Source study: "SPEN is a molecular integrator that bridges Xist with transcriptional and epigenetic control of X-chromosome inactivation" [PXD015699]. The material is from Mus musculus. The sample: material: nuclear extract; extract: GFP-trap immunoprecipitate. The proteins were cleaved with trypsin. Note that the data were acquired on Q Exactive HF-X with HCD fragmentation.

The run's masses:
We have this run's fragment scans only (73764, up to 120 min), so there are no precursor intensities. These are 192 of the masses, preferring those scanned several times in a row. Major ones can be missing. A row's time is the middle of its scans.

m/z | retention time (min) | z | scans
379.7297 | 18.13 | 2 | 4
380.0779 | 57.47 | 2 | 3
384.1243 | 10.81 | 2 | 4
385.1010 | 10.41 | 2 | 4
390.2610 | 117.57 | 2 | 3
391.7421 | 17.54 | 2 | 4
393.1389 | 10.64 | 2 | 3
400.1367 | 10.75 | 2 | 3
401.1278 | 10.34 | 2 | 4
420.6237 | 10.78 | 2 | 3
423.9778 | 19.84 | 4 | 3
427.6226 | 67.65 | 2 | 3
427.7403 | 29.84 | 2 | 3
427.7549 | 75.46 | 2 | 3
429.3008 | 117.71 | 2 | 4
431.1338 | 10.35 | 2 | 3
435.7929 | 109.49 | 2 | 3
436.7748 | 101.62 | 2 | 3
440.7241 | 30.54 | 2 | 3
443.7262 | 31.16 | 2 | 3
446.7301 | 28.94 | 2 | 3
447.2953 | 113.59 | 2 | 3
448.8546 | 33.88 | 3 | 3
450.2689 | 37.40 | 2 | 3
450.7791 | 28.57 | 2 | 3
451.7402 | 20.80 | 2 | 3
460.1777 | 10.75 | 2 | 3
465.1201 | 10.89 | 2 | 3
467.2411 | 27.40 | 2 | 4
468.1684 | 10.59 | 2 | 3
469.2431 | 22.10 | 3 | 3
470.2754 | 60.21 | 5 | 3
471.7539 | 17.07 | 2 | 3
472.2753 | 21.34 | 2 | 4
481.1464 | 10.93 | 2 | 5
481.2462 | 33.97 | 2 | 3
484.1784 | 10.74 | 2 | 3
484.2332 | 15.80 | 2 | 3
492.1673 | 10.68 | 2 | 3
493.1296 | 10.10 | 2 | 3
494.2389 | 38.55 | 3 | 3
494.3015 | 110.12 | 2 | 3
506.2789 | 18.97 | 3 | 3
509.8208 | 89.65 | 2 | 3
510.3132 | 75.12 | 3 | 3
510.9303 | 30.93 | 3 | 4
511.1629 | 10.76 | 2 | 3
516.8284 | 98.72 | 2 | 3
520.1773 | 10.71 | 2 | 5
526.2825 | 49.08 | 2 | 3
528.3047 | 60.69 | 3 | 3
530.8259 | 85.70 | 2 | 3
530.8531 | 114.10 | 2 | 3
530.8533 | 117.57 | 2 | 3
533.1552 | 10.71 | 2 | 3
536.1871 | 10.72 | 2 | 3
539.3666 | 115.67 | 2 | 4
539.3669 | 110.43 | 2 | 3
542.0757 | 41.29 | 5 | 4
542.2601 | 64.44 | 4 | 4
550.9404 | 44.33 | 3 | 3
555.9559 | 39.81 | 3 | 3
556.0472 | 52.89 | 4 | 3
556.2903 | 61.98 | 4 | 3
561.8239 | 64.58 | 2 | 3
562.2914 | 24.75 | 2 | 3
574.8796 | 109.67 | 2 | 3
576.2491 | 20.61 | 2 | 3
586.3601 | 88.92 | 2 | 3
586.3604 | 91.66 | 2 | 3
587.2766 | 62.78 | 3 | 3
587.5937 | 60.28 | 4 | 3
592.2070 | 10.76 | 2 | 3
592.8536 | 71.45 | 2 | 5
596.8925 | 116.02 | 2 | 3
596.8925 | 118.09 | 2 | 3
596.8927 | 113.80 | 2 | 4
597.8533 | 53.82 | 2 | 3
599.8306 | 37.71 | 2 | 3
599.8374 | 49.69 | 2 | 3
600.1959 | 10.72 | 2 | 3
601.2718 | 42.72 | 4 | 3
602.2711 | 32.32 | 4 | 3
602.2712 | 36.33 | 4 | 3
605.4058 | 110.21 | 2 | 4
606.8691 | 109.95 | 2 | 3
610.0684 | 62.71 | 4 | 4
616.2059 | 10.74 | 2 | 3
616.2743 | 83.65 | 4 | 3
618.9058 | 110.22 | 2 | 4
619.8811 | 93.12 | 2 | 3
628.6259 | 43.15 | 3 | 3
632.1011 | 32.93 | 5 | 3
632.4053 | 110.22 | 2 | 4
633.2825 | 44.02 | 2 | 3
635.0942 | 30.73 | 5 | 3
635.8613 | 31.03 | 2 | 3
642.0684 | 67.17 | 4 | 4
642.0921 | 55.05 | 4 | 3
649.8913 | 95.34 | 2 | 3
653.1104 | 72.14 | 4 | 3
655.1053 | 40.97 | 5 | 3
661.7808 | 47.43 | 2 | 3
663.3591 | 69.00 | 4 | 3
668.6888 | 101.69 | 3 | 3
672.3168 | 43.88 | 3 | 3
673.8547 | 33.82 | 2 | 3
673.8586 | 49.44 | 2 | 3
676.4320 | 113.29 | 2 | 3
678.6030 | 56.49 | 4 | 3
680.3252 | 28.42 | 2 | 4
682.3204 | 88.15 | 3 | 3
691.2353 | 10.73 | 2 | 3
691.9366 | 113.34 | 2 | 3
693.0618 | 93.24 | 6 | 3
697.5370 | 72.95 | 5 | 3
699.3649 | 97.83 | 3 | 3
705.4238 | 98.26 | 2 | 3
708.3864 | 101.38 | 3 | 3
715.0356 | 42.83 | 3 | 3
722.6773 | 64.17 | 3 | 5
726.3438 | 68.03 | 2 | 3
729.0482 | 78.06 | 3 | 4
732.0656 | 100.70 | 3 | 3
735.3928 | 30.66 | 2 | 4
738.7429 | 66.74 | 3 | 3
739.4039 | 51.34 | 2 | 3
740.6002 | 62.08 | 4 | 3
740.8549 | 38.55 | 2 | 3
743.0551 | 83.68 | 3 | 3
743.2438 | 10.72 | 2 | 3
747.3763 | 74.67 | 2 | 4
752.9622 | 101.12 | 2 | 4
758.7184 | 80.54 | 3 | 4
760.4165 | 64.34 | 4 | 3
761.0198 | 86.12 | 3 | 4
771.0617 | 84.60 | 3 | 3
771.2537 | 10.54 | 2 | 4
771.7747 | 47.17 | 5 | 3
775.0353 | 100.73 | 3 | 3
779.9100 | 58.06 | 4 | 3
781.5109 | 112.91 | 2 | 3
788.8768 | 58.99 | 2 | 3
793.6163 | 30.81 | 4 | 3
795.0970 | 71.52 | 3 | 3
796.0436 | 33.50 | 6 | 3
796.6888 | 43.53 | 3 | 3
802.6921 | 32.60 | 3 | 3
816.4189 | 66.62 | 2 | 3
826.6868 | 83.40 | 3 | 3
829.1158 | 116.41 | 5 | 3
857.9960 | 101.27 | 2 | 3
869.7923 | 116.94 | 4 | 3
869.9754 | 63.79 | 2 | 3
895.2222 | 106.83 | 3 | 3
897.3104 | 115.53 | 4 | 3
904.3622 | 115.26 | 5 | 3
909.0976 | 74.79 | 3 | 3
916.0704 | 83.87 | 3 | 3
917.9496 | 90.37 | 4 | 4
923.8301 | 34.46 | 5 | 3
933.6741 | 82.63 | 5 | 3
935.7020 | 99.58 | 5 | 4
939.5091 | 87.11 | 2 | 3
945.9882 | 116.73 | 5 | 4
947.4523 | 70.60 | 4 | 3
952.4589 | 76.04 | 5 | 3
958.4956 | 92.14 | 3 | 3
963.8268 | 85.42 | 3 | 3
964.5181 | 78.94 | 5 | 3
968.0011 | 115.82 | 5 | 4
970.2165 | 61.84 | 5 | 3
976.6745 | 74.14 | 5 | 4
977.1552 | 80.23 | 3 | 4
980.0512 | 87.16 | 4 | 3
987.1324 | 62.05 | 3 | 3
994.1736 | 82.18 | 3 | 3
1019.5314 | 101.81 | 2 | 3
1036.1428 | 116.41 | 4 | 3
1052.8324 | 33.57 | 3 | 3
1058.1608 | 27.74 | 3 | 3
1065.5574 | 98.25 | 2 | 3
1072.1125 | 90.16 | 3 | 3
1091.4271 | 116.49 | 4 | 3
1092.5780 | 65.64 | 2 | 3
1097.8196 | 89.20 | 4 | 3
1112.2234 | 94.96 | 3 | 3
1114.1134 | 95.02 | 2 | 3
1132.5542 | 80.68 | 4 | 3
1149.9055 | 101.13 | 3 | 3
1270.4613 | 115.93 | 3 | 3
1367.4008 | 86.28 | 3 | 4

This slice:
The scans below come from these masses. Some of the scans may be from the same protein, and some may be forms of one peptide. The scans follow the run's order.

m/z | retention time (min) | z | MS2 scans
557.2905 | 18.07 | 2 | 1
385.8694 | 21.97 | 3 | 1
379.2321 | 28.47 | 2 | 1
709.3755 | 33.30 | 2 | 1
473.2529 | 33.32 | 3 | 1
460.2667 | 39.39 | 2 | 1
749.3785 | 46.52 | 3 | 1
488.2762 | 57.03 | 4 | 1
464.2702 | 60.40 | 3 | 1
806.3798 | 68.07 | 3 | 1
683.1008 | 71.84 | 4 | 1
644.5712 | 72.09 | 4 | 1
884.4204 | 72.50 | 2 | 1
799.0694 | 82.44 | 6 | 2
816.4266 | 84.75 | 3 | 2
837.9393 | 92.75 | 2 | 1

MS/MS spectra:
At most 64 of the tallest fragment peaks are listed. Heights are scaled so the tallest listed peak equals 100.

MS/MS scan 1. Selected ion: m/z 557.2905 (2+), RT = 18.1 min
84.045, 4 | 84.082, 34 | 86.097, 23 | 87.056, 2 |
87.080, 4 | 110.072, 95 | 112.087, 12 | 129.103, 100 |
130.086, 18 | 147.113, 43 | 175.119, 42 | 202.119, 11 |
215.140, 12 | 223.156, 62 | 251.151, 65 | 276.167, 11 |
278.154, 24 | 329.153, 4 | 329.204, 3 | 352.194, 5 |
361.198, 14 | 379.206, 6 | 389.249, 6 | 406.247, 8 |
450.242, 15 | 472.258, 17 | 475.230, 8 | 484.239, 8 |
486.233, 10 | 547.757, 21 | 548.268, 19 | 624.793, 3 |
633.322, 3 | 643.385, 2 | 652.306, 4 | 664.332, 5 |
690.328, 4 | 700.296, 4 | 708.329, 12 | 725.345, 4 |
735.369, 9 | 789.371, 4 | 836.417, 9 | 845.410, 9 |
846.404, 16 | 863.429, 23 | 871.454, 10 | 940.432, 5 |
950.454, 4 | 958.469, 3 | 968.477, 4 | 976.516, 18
What each peak is: 84.045 Imm-E-H2O | 84.082 Imm-K-NH3 | 86.097 Imm-L/I | 110.072 Imm-H | 129.103 y1-H2O | 130.086 y1-NH3 | 147.113 y1 | 223.156 a2 | 251.151 b2 | 278.154 y2 | 361.198 b3-H2O | 379.206 b3 | 406.247 y3 | 450.242 b4 | 475.230 b8-H2O^2 | 484.239 b8^2 | 664.332 y5 | 690.328 b6-H2O | 708.329 b6 | 735.369 y6 | 836.417 b7 | 845.410 y7-H2O | 846.404 y7-NH3 | 863.429 y7 | 950.454 b8-NH3 | 976.516 y8
Peptide: HLQAEEKMK
Posterior probability: 99%
From: E3 ubiquitin-protein ligase TRIM35 (Trim35, Q8C006)

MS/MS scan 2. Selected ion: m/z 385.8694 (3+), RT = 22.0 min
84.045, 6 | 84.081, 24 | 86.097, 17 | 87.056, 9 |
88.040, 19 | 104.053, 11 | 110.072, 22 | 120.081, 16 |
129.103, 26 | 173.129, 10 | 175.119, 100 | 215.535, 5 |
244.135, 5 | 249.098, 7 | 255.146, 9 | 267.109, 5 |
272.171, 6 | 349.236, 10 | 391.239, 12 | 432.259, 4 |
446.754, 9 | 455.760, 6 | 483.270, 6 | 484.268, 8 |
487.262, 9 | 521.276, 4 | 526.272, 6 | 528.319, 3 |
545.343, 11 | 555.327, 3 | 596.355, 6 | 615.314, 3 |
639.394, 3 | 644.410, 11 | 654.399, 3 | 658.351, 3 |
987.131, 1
What each peak is: 84.045 Imm-E-H2O | 84.081 Imm-K-NH3 | 86.097 Imm-L/I | 87.056 a1 | 104.053 Imm-M | 110.072 Imm-H | 129.103 y1-H2O | 391.239 y6^2 | 432.259 y3 | 446.754 y7-H2O^2 | 455.760 y7^2 | 521.276 y8^2 | 528.319 y4-NH3 | 545.343 y4 | 644.410 y5
Peptide: NMEHVLREK
Posterior probability: 99%
From: E3 ubiquitin-protein ligase TRIM35 (Trim35, Q8C006)

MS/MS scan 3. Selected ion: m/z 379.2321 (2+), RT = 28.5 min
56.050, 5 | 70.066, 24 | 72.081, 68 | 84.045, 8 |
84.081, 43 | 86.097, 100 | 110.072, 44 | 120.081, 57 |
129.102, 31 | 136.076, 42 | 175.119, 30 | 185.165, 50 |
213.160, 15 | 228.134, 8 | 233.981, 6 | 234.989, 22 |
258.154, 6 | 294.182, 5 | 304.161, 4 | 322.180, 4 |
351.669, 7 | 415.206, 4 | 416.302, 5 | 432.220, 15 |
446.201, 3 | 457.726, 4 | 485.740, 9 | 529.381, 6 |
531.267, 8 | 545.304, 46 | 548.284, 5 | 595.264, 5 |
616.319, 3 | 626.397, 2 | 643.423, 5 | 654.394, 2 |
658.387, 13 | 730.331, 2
What each peak is: 72.081 Imm-V | 84.045 Imm-E-H2O | 86.097 Imm-L/I | 175.119 y1 | 185.165 a2 | 213.160 b2 | 432.220 y4 | 545.304 y5 | 658.387 y6
Peptide: VLLGEAR
Posterior probability: 90%
From: ATP-dependent Clp protease proteolytic subunit, mitochondrial (Clpp, O88696)

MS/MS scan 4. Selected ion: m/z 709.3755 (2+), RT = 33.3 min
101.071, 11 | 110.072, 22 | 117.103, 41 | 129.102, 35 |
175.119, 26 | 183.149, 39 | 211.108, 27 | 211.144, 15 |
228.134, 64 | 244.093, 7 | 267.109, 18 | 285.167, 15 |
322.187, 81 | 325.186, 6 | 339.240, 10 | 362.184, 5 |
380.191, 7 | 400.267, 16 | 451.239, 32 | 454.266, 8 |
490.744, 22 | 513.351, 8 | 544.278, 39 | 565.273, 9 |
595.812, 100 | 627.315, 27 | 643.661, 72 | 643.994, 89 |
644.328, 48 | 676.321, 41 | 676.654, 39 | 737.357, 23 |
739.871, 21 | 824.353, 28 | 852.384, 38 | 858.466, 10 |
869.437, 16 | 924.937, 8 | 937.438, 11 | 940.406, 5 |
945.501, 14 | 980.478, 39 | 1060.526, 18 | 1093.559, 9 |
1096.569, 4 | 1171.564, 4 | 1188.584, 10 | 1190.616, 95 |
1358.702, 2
What each peak is: 101.071 Imm-Q | 175.119 y1 | 183.149 int(PI-CO) | 211.108 b2-NH3 | 211.144 int(PI) | 228.134 b2 | 244.093 int(QD) | 322.187 y2 | 325.186 b3 | 339.240 int(PIK) | 454.266 int(PIKD) | 490.744 y8^2 | 565.273 y4 | 595.812 y10^2 | 737.357 y6 | 852.384 y7 | 980.478 y8 | 1093.559 y9 | 1096.569 b10 | 1190.616 y10
Peptide: VQPIKDTAQDFR
Posterior probability: 99%
From: E3 ubiquitin-protein ligase TRIM35 (Trim35, Q8C006)
Likely also present: HEIANSDGLQDSSEELPRK, charge 3, m/z 709.01; its peaks: 267.109 b2 | 380.191 b3 | 400.267 y3 | 513.351 y4 | 824.353 b8 | 858.466 y7 | 937.438 b9 | 945.501 y8 | 1060.526 y9 | 1188.584 y10

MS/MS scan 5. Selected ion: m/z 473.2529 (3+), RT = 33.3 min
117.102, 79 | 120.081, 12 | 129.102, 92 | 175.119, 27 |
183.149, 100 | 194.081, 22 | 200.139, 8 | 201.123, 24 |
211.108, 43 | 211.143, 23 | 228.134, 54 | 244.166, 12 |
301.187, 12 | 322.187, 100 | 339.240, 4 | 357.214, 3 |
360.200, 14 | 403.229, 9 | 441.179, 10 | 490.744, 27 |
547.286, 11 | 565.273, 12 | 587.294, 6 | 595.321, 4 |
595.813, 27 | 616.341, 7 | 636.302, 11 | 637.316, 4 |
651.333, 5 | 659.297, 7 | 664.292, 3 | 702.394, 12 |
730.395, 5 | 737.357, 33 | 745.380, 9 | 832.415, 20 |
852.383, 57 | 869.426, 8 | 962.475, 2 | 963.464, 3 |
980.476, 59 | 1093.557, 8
The same neutral mass as scan 4, at another charge and at about the same time. Shared peaks include scan 4's y2, y4, y6, y7, y8, y8^2, y9 and y10^2.
What each peak is: 120.081 Imm-F | 175.119 y1 | 183.149 int(PI-CO) | 200.139 a2 | 211.108 b2-NH3 | 211.143 int(PI) | 228.134 b2 | 322.187 y2 | 339.240 int(PIK) | 357.214 int(IKD) | 490.744 y8^2 | 547.286 y9^2 | 565.273 y4 | 587.294 y10-NH3^2 | 595.813 y10^2 | 651.333 y11-NH3^2 | 737.357 y6 | 852.383 y7 | 962.475 y8-H2O | 980.476 y8 | 1093.557 y9
Peptide: VQPIKDTAQDFR
Posterior probability: 99%
From: E3 ubiquitin-protein ligase TRIM35 (Trim35, Q8C006)

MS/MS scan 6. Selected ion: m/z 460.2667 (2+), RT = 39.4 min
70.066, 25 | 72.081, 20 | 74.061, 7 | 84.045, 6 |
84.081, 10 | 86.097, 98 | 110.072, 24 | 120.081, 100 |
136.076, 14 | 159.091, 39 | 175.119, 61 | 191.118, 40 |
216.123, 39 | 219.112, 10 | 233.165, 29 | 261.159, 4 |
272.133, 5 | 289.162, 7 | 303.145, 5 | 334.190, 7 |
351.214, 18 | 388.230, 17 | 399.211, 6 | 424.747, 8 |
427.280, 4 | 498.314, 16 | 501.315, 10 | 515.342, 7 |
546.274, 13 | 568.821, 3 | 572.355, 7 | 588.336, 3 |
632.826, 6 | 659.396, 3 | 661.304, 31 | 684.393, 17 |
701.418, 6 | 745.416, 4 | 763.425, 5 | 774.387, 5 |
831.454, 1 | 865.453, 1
What each peak is: 86.097 Imm-L/I | 120.081 Imm-F | 159.091 Imm-W | 175.119 y1 | 191.118 a2 | 219.112 b2 | 351.214 y5^2 | 424.747 y6^2 | 427.280 y3-NH3 | 498.314 y4-NH3 | 515.342 y4 | 684.393 y5-NH3 | 701.418 y5 | 745.416 b6 | 831.454 y6-NH3
Peptide: AFWALRR
Posterior probability: 95%
From: E3 ubiquitin-protein ligase TRIM35 (Trim35, Q8C006)

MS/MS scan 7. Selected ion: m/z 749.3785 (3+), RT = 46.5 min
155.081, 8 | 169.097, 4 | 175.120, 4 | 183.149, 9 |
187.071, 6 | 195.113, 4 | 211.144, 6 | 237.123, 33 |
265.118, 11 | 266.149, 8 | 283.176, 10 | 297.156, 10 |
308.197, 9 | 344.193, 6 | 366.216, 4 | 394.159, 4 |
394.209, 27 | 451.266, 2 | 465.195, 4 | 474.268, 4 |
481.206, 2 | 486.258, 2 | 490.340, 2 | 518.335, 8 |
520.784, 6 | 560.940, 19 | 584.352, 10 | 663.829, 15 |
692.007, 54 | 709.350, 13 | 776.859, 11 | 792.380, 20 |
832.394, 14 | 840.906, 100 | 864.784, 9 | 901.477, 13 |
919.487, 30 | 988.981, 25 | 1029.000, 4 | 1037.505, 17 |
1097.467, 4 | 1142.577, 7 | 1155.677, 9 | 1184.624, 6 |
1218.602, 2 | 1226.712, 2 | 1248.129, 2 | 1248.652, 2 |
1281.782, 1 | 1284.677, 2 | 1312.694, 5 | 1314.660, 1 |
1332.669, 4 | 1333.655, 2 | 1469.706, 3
What each peak is: 175.120 y1 | 237.123 a2 | 265.118 b2 | 394.159 b3 | 465.195 b4 | 474.268 y4 | 1218.602 y10 | 1314.660 y11-H2O | 1332.669 y11 | 1469.706 y12
Peptide: TYEAIAKHNEVQTTWLEGR
Posterior probability: 90%
From: E3 ubiquitin-protein ligase TRIM35 (Trim35, Q8C006)
Likely also present: GEGTGPPLPLPPAQPGAEGGGDRGAGDRPSPK, charge 4, m/z 748.88; its peaks: 187.071 b2 | 584.352 y5 | 709.350 b8 | 919.487 b10 | 1184.624 b13 | 1312.694 b14

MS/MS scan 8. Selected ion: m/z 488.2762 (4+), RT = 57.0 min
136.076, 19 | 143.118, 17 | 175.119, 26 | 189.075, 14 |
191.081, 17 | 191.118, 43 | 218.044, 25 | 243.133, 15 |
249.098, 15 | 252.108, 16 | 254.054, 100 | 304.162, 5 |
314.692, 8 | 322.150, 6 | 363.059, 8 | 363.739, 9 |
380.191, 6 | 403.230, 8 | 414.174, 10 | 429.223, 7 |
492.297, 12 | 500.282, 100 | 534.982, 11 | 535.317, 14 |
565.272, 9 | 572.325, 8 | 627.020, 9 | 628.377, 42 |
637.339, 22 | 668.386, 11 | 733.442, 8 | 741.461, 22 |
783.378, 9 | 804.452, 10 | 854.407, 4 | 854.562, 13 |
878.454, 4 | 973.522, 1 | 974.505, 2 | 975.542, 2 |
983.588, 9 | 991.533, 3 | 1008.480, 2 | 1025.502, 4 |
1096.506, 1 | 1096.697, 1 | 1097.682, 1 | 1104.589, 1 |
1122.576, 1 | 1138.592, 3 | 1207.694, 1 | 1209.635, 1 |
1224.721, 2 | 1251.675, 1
What each peak is: 175.119 y1 | 191.118 a2 | 243.133 int(LE) | 304.162 y2 | 314.692 y5^2 | 380.191 int(EHL) | 403.230 y3 | 414.174 int(FEH) | 492.297 y8^2 | 500.282 y4 | 534.982 y13^3 | 535.317 y13^3 iso1 | 627.020 y15^3 | 628.377 y5 | 668.386 y11-NH3^2 | 733.442 y12^2 | 741.461 y6 | 975.542 prec^2 | 983.588 y8 | 1207.694 y10-NH3 | 1209.635 b10 | 1224.721 y10
Peptide: AFEHLQQLELIKPVER
Posterior probability: 99%
From: Origin recognition complex subunit 4 (Orc4, O88708)

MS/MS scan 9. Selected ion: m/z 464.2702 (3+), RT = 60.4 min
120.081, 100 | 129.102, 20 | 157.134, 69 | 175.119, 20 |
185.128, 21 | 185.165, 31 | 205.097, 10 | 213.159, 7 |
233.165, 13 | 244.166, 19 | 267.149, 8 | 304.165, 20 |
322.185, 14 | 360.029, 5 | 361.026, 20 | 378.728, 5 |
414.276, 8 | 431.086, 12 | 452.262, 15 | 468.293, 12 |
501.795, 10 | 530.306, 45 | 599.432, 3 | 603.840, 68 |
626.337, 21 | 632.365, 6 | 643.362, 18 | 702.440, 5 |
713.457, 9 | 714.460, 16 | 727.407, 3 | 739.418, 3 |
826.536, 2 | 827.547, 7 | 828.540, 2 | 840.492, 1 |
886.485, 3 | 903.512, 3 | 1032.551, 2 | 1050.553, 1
What each peak is: 120.081 Imm-F | 157.134 a2 | 175.119 y1 | 185.128 b2 | 205.097 int(FG) | 304.165 int(FGV) | 322.185 y5^2 | 378.728 y6^2 | 452.262 y7^2 | 501.795 y8^2 | 530.306 y9^2 | 603.840 y10^2 | 626.337 y5-NH3 | 643.362 y5 | 739.418 y6-NH3 | 886.485 y7-NH3 | 903.512 y7
Peptide: ALFGVFIPSQRR
Posterior probability: 99%
From: DNA polymerase epsilon catalytic subunit A (Pole, Q9WVF7)

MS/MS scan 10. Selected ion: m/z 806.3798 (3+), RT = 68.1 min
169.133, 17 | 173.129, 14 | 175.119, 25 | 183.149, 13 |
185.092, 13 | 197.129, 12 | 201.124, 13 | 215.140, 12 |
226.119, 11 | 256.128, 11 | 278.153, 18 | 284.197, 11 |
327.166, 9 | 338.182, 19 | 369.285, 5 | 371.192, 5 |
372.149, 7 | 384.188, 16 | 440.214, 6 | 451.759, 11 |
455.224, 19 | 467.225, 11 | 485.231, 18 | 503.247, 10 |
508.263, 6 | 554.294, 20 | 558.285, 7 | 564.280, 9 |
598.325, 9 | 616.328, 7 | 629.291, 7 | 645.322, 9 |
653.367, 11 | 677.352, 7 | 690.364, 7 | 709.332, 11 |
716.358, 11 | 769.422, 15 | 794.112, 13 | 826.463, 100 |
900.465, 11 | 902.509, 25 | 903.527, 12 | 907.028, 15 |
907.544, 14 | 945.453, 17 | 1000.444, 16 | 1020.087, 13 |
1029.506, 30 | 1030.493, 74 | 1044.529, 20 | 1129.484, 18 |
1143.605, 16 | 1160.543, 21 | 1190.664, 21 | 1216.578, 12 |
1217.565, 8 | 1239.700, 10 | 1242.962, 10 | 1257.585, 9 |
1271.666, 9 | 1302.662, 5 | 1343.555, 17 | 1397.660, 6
What each peak is: 215.140 a2 | 256.128 b4-NH3^2 | 278.153 y2 | 629.291 y10^2 | 709.332 b11^2 | 769.422 b6 | 900.465 b7 | 1000.444 y8 | 1029.506 b8 | 1129.484 y9 | 1160.543 b9 | 1257.585 y10
Peptide: EIERLQMEMKEDDMTFLMK
Posterior probability: 90%
From: E3 ubiquitin-protein ligase TRIM35 (Trim35, Q8C006)

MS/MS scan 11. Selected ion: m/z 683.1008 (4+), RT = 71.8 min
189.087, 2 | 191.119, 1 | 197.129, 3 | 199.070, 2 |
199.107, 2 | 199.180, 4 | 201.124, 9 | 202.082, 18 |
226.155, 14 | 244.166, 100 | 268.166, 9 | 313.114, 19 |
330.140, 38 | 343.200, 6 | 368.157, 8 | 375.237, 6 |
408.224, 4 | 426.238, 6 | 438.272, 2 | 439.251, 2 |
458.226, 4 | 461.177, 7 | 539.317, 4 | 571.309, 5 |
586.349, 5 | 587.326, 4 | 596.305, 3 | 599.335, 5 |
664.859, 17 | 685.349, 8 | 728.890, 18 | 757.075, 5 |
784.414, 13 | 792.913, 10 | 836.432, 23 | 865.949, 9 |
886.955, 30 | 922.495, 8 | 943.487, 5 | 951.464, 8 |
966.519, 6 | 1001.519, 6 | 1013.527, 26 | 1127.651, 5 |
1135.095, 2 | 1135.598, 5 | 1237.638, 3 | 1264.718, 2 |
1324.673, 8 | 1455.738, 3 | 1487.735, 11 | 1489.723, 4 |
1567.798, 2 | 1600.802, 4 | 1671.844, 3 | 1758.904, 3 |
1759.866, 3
What each peak is: 201.124 int(LS) | 202.082 b2 | 226.155 y2-H2O | 244.166 y2 | 268.166 int(PGL) | 313.114 b3-NH3 | 330.140 b3 | 461.177 b4 | 539.317 int(PGLSAL) | 586.349 y5 | 757.075 y21^3 | 784.414 y14^2 | 865.949 y15^2 | 922.495 y16^2 | 1001.519 y18^2 | 1127.651 y10 | 1135.095 y21^2 | 1135.598 y21^2 iso1 | 1264.718 y11 | 1567.798 y14
Peptide: SNQMPGLSALYSSEHSLLLDKVDPK
Posterior probability: 90%
From: DNA polymerase epsilon catalytic subunit A (Pole, Q9WVF7)

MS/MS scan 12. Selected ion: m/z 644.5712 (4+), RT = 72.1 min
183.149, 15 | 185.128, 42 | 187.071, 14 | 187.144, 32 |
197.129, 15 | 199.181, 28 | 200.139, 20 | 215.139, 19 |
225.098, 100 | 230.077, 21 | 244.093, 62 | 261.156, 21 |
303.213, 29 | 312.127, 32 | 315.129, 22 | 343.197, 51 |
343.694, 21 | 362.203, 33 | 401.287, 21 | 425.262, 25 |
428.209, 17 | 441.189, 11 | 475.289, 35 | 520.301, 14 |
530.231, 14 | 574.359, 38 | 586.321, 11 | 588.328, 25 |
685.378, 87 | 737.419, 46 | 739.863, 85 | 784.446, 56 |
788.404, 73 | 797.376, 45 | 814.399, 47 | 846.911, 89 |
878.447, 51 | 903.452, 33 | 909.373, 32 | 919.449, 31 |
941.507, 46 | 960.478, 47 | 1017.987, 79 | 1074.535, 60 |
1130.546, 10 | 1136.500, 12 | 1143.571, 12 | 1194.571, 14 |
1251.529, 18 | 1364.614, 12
What each peak is: 185.128 b2 | 187.071 int(AD) | 197.129 int(VP) | 230.077 int(DN) | 244.093 int(DQ) | 315.129 int(ADQ) | 343.197 y5^2 | 425.262 y3 | 428.209 b4 | 588.328 y4 | 685.378 y5 | 739.863 y11^2 | 784.446 y6 | 797.376 y12^2 | 846.911 y13^2 | 903.452 y14^2 | 960.478 y15^2 | 1017.987 y16^2 | 1074.535 y17^2
Peptide: IADQLDNIVDMREYDVPYHIR
Posterior probability: 99%
From: DNA polymerase epsilon catalytic subunit A (Pole, Q9WVF7)

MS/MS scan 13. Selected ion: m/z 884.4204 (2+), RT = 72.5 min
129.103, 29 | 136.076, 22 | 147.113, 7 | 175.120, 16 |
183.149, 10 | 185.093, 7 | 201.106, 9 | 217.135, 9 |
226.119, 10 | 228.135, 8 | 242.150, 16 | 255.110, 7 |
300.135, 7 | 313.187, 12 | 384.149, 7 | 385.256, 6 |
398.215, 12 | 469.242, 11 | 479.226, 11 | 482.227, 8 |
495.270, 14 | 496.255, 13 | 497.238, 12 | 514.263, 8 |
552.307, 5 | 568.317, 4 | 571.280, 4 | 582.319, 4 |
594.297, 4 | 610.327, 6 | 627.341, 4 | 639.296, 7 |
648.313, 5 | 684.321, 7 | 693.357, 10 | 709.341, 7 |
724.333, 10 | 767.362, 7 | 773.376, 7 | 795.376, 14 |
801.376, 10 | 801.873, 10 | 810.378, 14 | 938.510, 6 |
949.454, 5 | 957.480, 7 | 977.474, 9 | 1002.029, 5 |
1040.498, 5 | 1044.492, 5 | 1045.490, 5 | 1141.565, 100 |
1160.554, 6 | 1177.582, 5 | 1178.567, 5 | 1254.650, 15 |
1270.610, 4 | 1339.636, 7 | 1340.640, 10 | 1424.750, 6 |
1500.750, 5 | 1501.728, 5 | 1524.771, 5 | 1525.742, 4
What each peak is: none made
Peptide: unknown

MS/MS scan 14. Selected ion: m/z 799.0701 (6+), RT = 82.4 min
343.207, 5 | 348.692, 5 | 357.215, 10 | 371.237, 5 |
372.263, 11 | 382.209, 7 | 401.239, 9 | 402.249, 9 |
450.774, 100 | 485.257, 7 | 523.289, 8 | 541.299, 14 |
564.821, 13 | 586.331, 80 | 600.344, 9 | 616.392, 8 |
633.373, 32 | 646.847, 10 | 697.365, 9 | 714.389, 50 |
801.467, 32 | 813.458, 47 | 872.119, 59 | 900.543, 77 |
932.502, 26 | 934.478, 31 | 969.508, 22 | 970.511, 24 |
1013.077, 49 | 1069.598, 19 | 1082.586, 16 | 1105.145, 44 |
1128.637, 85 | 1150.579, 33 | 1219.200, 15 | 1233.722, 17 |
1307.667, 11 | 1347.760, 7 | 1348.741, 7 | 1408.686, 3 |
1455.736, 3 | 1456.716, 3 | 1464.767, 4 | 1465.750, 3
What each peak is: none made
Peptide: no confident match

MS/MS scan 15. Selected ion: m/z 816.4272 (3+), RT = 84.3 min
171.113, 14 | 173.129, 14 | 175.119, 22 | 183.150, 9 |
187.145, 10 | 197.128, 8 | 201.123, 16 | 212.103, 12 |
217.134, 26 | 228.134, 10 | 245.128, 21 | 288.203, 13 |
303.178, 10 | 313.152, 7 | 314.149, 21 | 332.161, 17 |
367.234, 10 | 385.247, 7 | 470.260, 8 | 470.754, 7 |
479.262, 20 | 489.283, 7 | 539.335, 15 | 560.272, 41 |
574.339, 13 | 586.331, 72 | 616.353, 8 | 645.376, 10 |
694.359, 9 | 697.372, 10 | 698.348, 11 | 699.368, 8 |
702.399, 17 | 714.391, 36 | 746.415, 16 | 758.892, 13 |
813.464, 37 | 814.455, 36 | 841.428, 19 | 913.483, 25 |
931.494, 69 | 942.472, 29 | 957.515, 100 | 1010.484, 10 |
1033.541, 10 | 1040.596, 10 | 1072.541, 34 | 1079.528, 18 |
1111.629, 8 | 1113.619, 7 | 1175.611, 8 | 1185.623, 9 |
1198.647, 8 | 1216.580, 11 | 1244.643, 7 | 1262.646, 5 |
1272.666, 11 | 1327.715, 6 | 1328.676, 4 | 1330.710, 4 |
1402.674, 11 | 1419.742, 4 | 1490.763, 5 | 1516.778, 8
What each peak is: 313.152 int(PNT) | 314.149 int(PFS-H2O) | 332.161 int(PFS) | 470.260 y9-H2O^2 | 470.754 y9-NH3^2 | 479.262 y9^2 | 560.272 int(PFSLD) | 574.339 y5 | 616.353 b6 | 645.376 y6 | 746.415 y7 | 758.892 y14^2 | 913.483 b9-H2O | 931.494 b9 | 957.515 y9 | 1072.541 y10 | 1175.611 b11 | 1185.623 y11 | 1244.643 b12-H2O | 1262.646 b12 | 1272.666 y12 | 1402.674 y13-NH3 | 1419.742 y13 | 1490.763 b14 | 1516.778 y14
Peptide: KMLGSVESVPFSLDPNTAAGWLK
Posterior probability: 90%
From: E3 ubiquitin-protein ligase TRIM35 (Trim35, Q8C006)

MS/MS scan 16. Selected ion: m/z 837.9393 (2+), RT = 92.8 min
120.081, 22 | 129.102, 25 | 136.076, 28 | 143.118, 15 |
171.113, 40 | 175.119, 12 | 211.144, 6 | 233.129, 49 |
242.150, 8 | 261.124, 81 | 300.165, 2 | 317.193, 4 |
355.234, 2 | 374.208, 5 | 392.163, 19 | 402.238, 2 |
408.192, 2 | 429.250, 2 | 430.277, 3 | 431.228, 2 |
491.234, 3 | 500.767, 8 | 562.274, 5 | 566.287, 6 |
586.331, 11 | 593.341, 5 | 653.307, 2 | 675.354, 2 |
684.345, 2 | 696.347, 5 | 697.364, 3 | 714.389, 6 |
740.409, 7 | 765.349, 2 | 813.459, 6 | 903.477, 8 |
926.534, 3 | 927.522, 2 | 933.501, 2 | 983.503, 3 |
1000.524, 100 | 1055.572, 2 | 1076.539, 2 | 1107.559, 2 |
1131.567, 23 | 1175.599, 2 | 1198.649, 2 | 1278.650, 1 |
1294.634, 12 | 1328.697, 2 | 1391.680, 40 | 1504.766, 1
What each peak is: 120.081 Imm-F | 136.076 Imm-Y | 143.118 a2 | 171.113 b2 | 175.119 y1 | 211.144 int(LP) | 233.129 int(PY-CO) | 261.124 int(PY) | 300.165 y3-NH3 | 317.193 y3 | 374.208 int(LPY) | 392.163 int(PYM) | 408.192 int(PYF) | 430.277 y4 | 500.767 y8^2 | 566.287 y9^2 | 593.341 y5 | 675.354 b6 | 696.347 y11^2 | 740.409 y6 | 903.477 y7 | 983.503 y8-NH3 | 1000.524 y8 | 1131.567 y9 | 1294.634 y10 | 1391.680 y11 | 1504.766 y12
Peptide: VALPYMPYFYIAAR
Posterior probability: 99%
From: DNA polymerase epsilon catalytic subunit A (Pole, Q9WVF7)

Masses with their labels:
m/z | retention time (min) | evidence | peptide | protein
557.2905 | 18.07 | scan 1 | HLQAEEKMK | Trim35
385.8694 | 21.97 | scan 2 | NMEHVLREK | Trim35
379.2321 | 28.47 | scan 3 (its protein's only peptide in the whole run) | VLLGEAR | Clpp (rests on one peptide)
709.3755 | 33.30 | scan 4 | VQPIKDTAQDFR | Trim35
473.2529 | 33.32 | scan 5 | VQPIKDTAQDFR | Trim35
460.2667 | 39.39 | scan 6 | AFWALRR | Trim35
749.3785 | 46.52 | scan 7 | TYEAIAKHNEVQTTWLEGR | Trim35
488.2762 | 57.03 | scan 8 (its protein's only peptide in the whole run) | AFEHLQQLELIKPVER | Orc4 (rests on one peptide)
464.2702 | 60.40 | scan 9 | ALFGVFIPSQRR | Pole
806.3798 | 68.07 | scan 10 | EIERLQMEMKEDDMTFLMK | Trim35
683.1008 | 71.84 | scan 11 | SNQMPGLSALYSSEHSLLLDKVDPK | Pole
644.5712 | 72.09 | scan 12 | IADQLDNIVDMREYDVPYHIR | Pole
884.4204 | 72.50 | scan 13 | not assigned | -
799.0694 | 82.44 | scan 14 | not assigned | -
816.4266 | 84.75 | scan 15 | KMLGSVESVPFSLDPNTAAGWLK | Trim35
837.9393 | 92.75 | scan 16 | VALPYMPYFYIAAR | Pole

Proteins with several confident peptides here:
- Scans 1, 2, 4, 5, 6, 7, 10 and 15: 7 peptides of E3 ubiquitin-protein ligase TRIM35 (Trim35, Q8C006). These scans cover residues 134-145, 150-158, 161-186, 217-225, 237-255 and 294-316 of its 501 residues.
- Scans 9, 11, 12 and 16: 4 peptides of DNA polymerase epsilon catalytic subunit A (Pole, Q9WVF7). These scans cover residues 96-109, 211-231, 1497-1508 and 1519-1543 of its 2283 residues.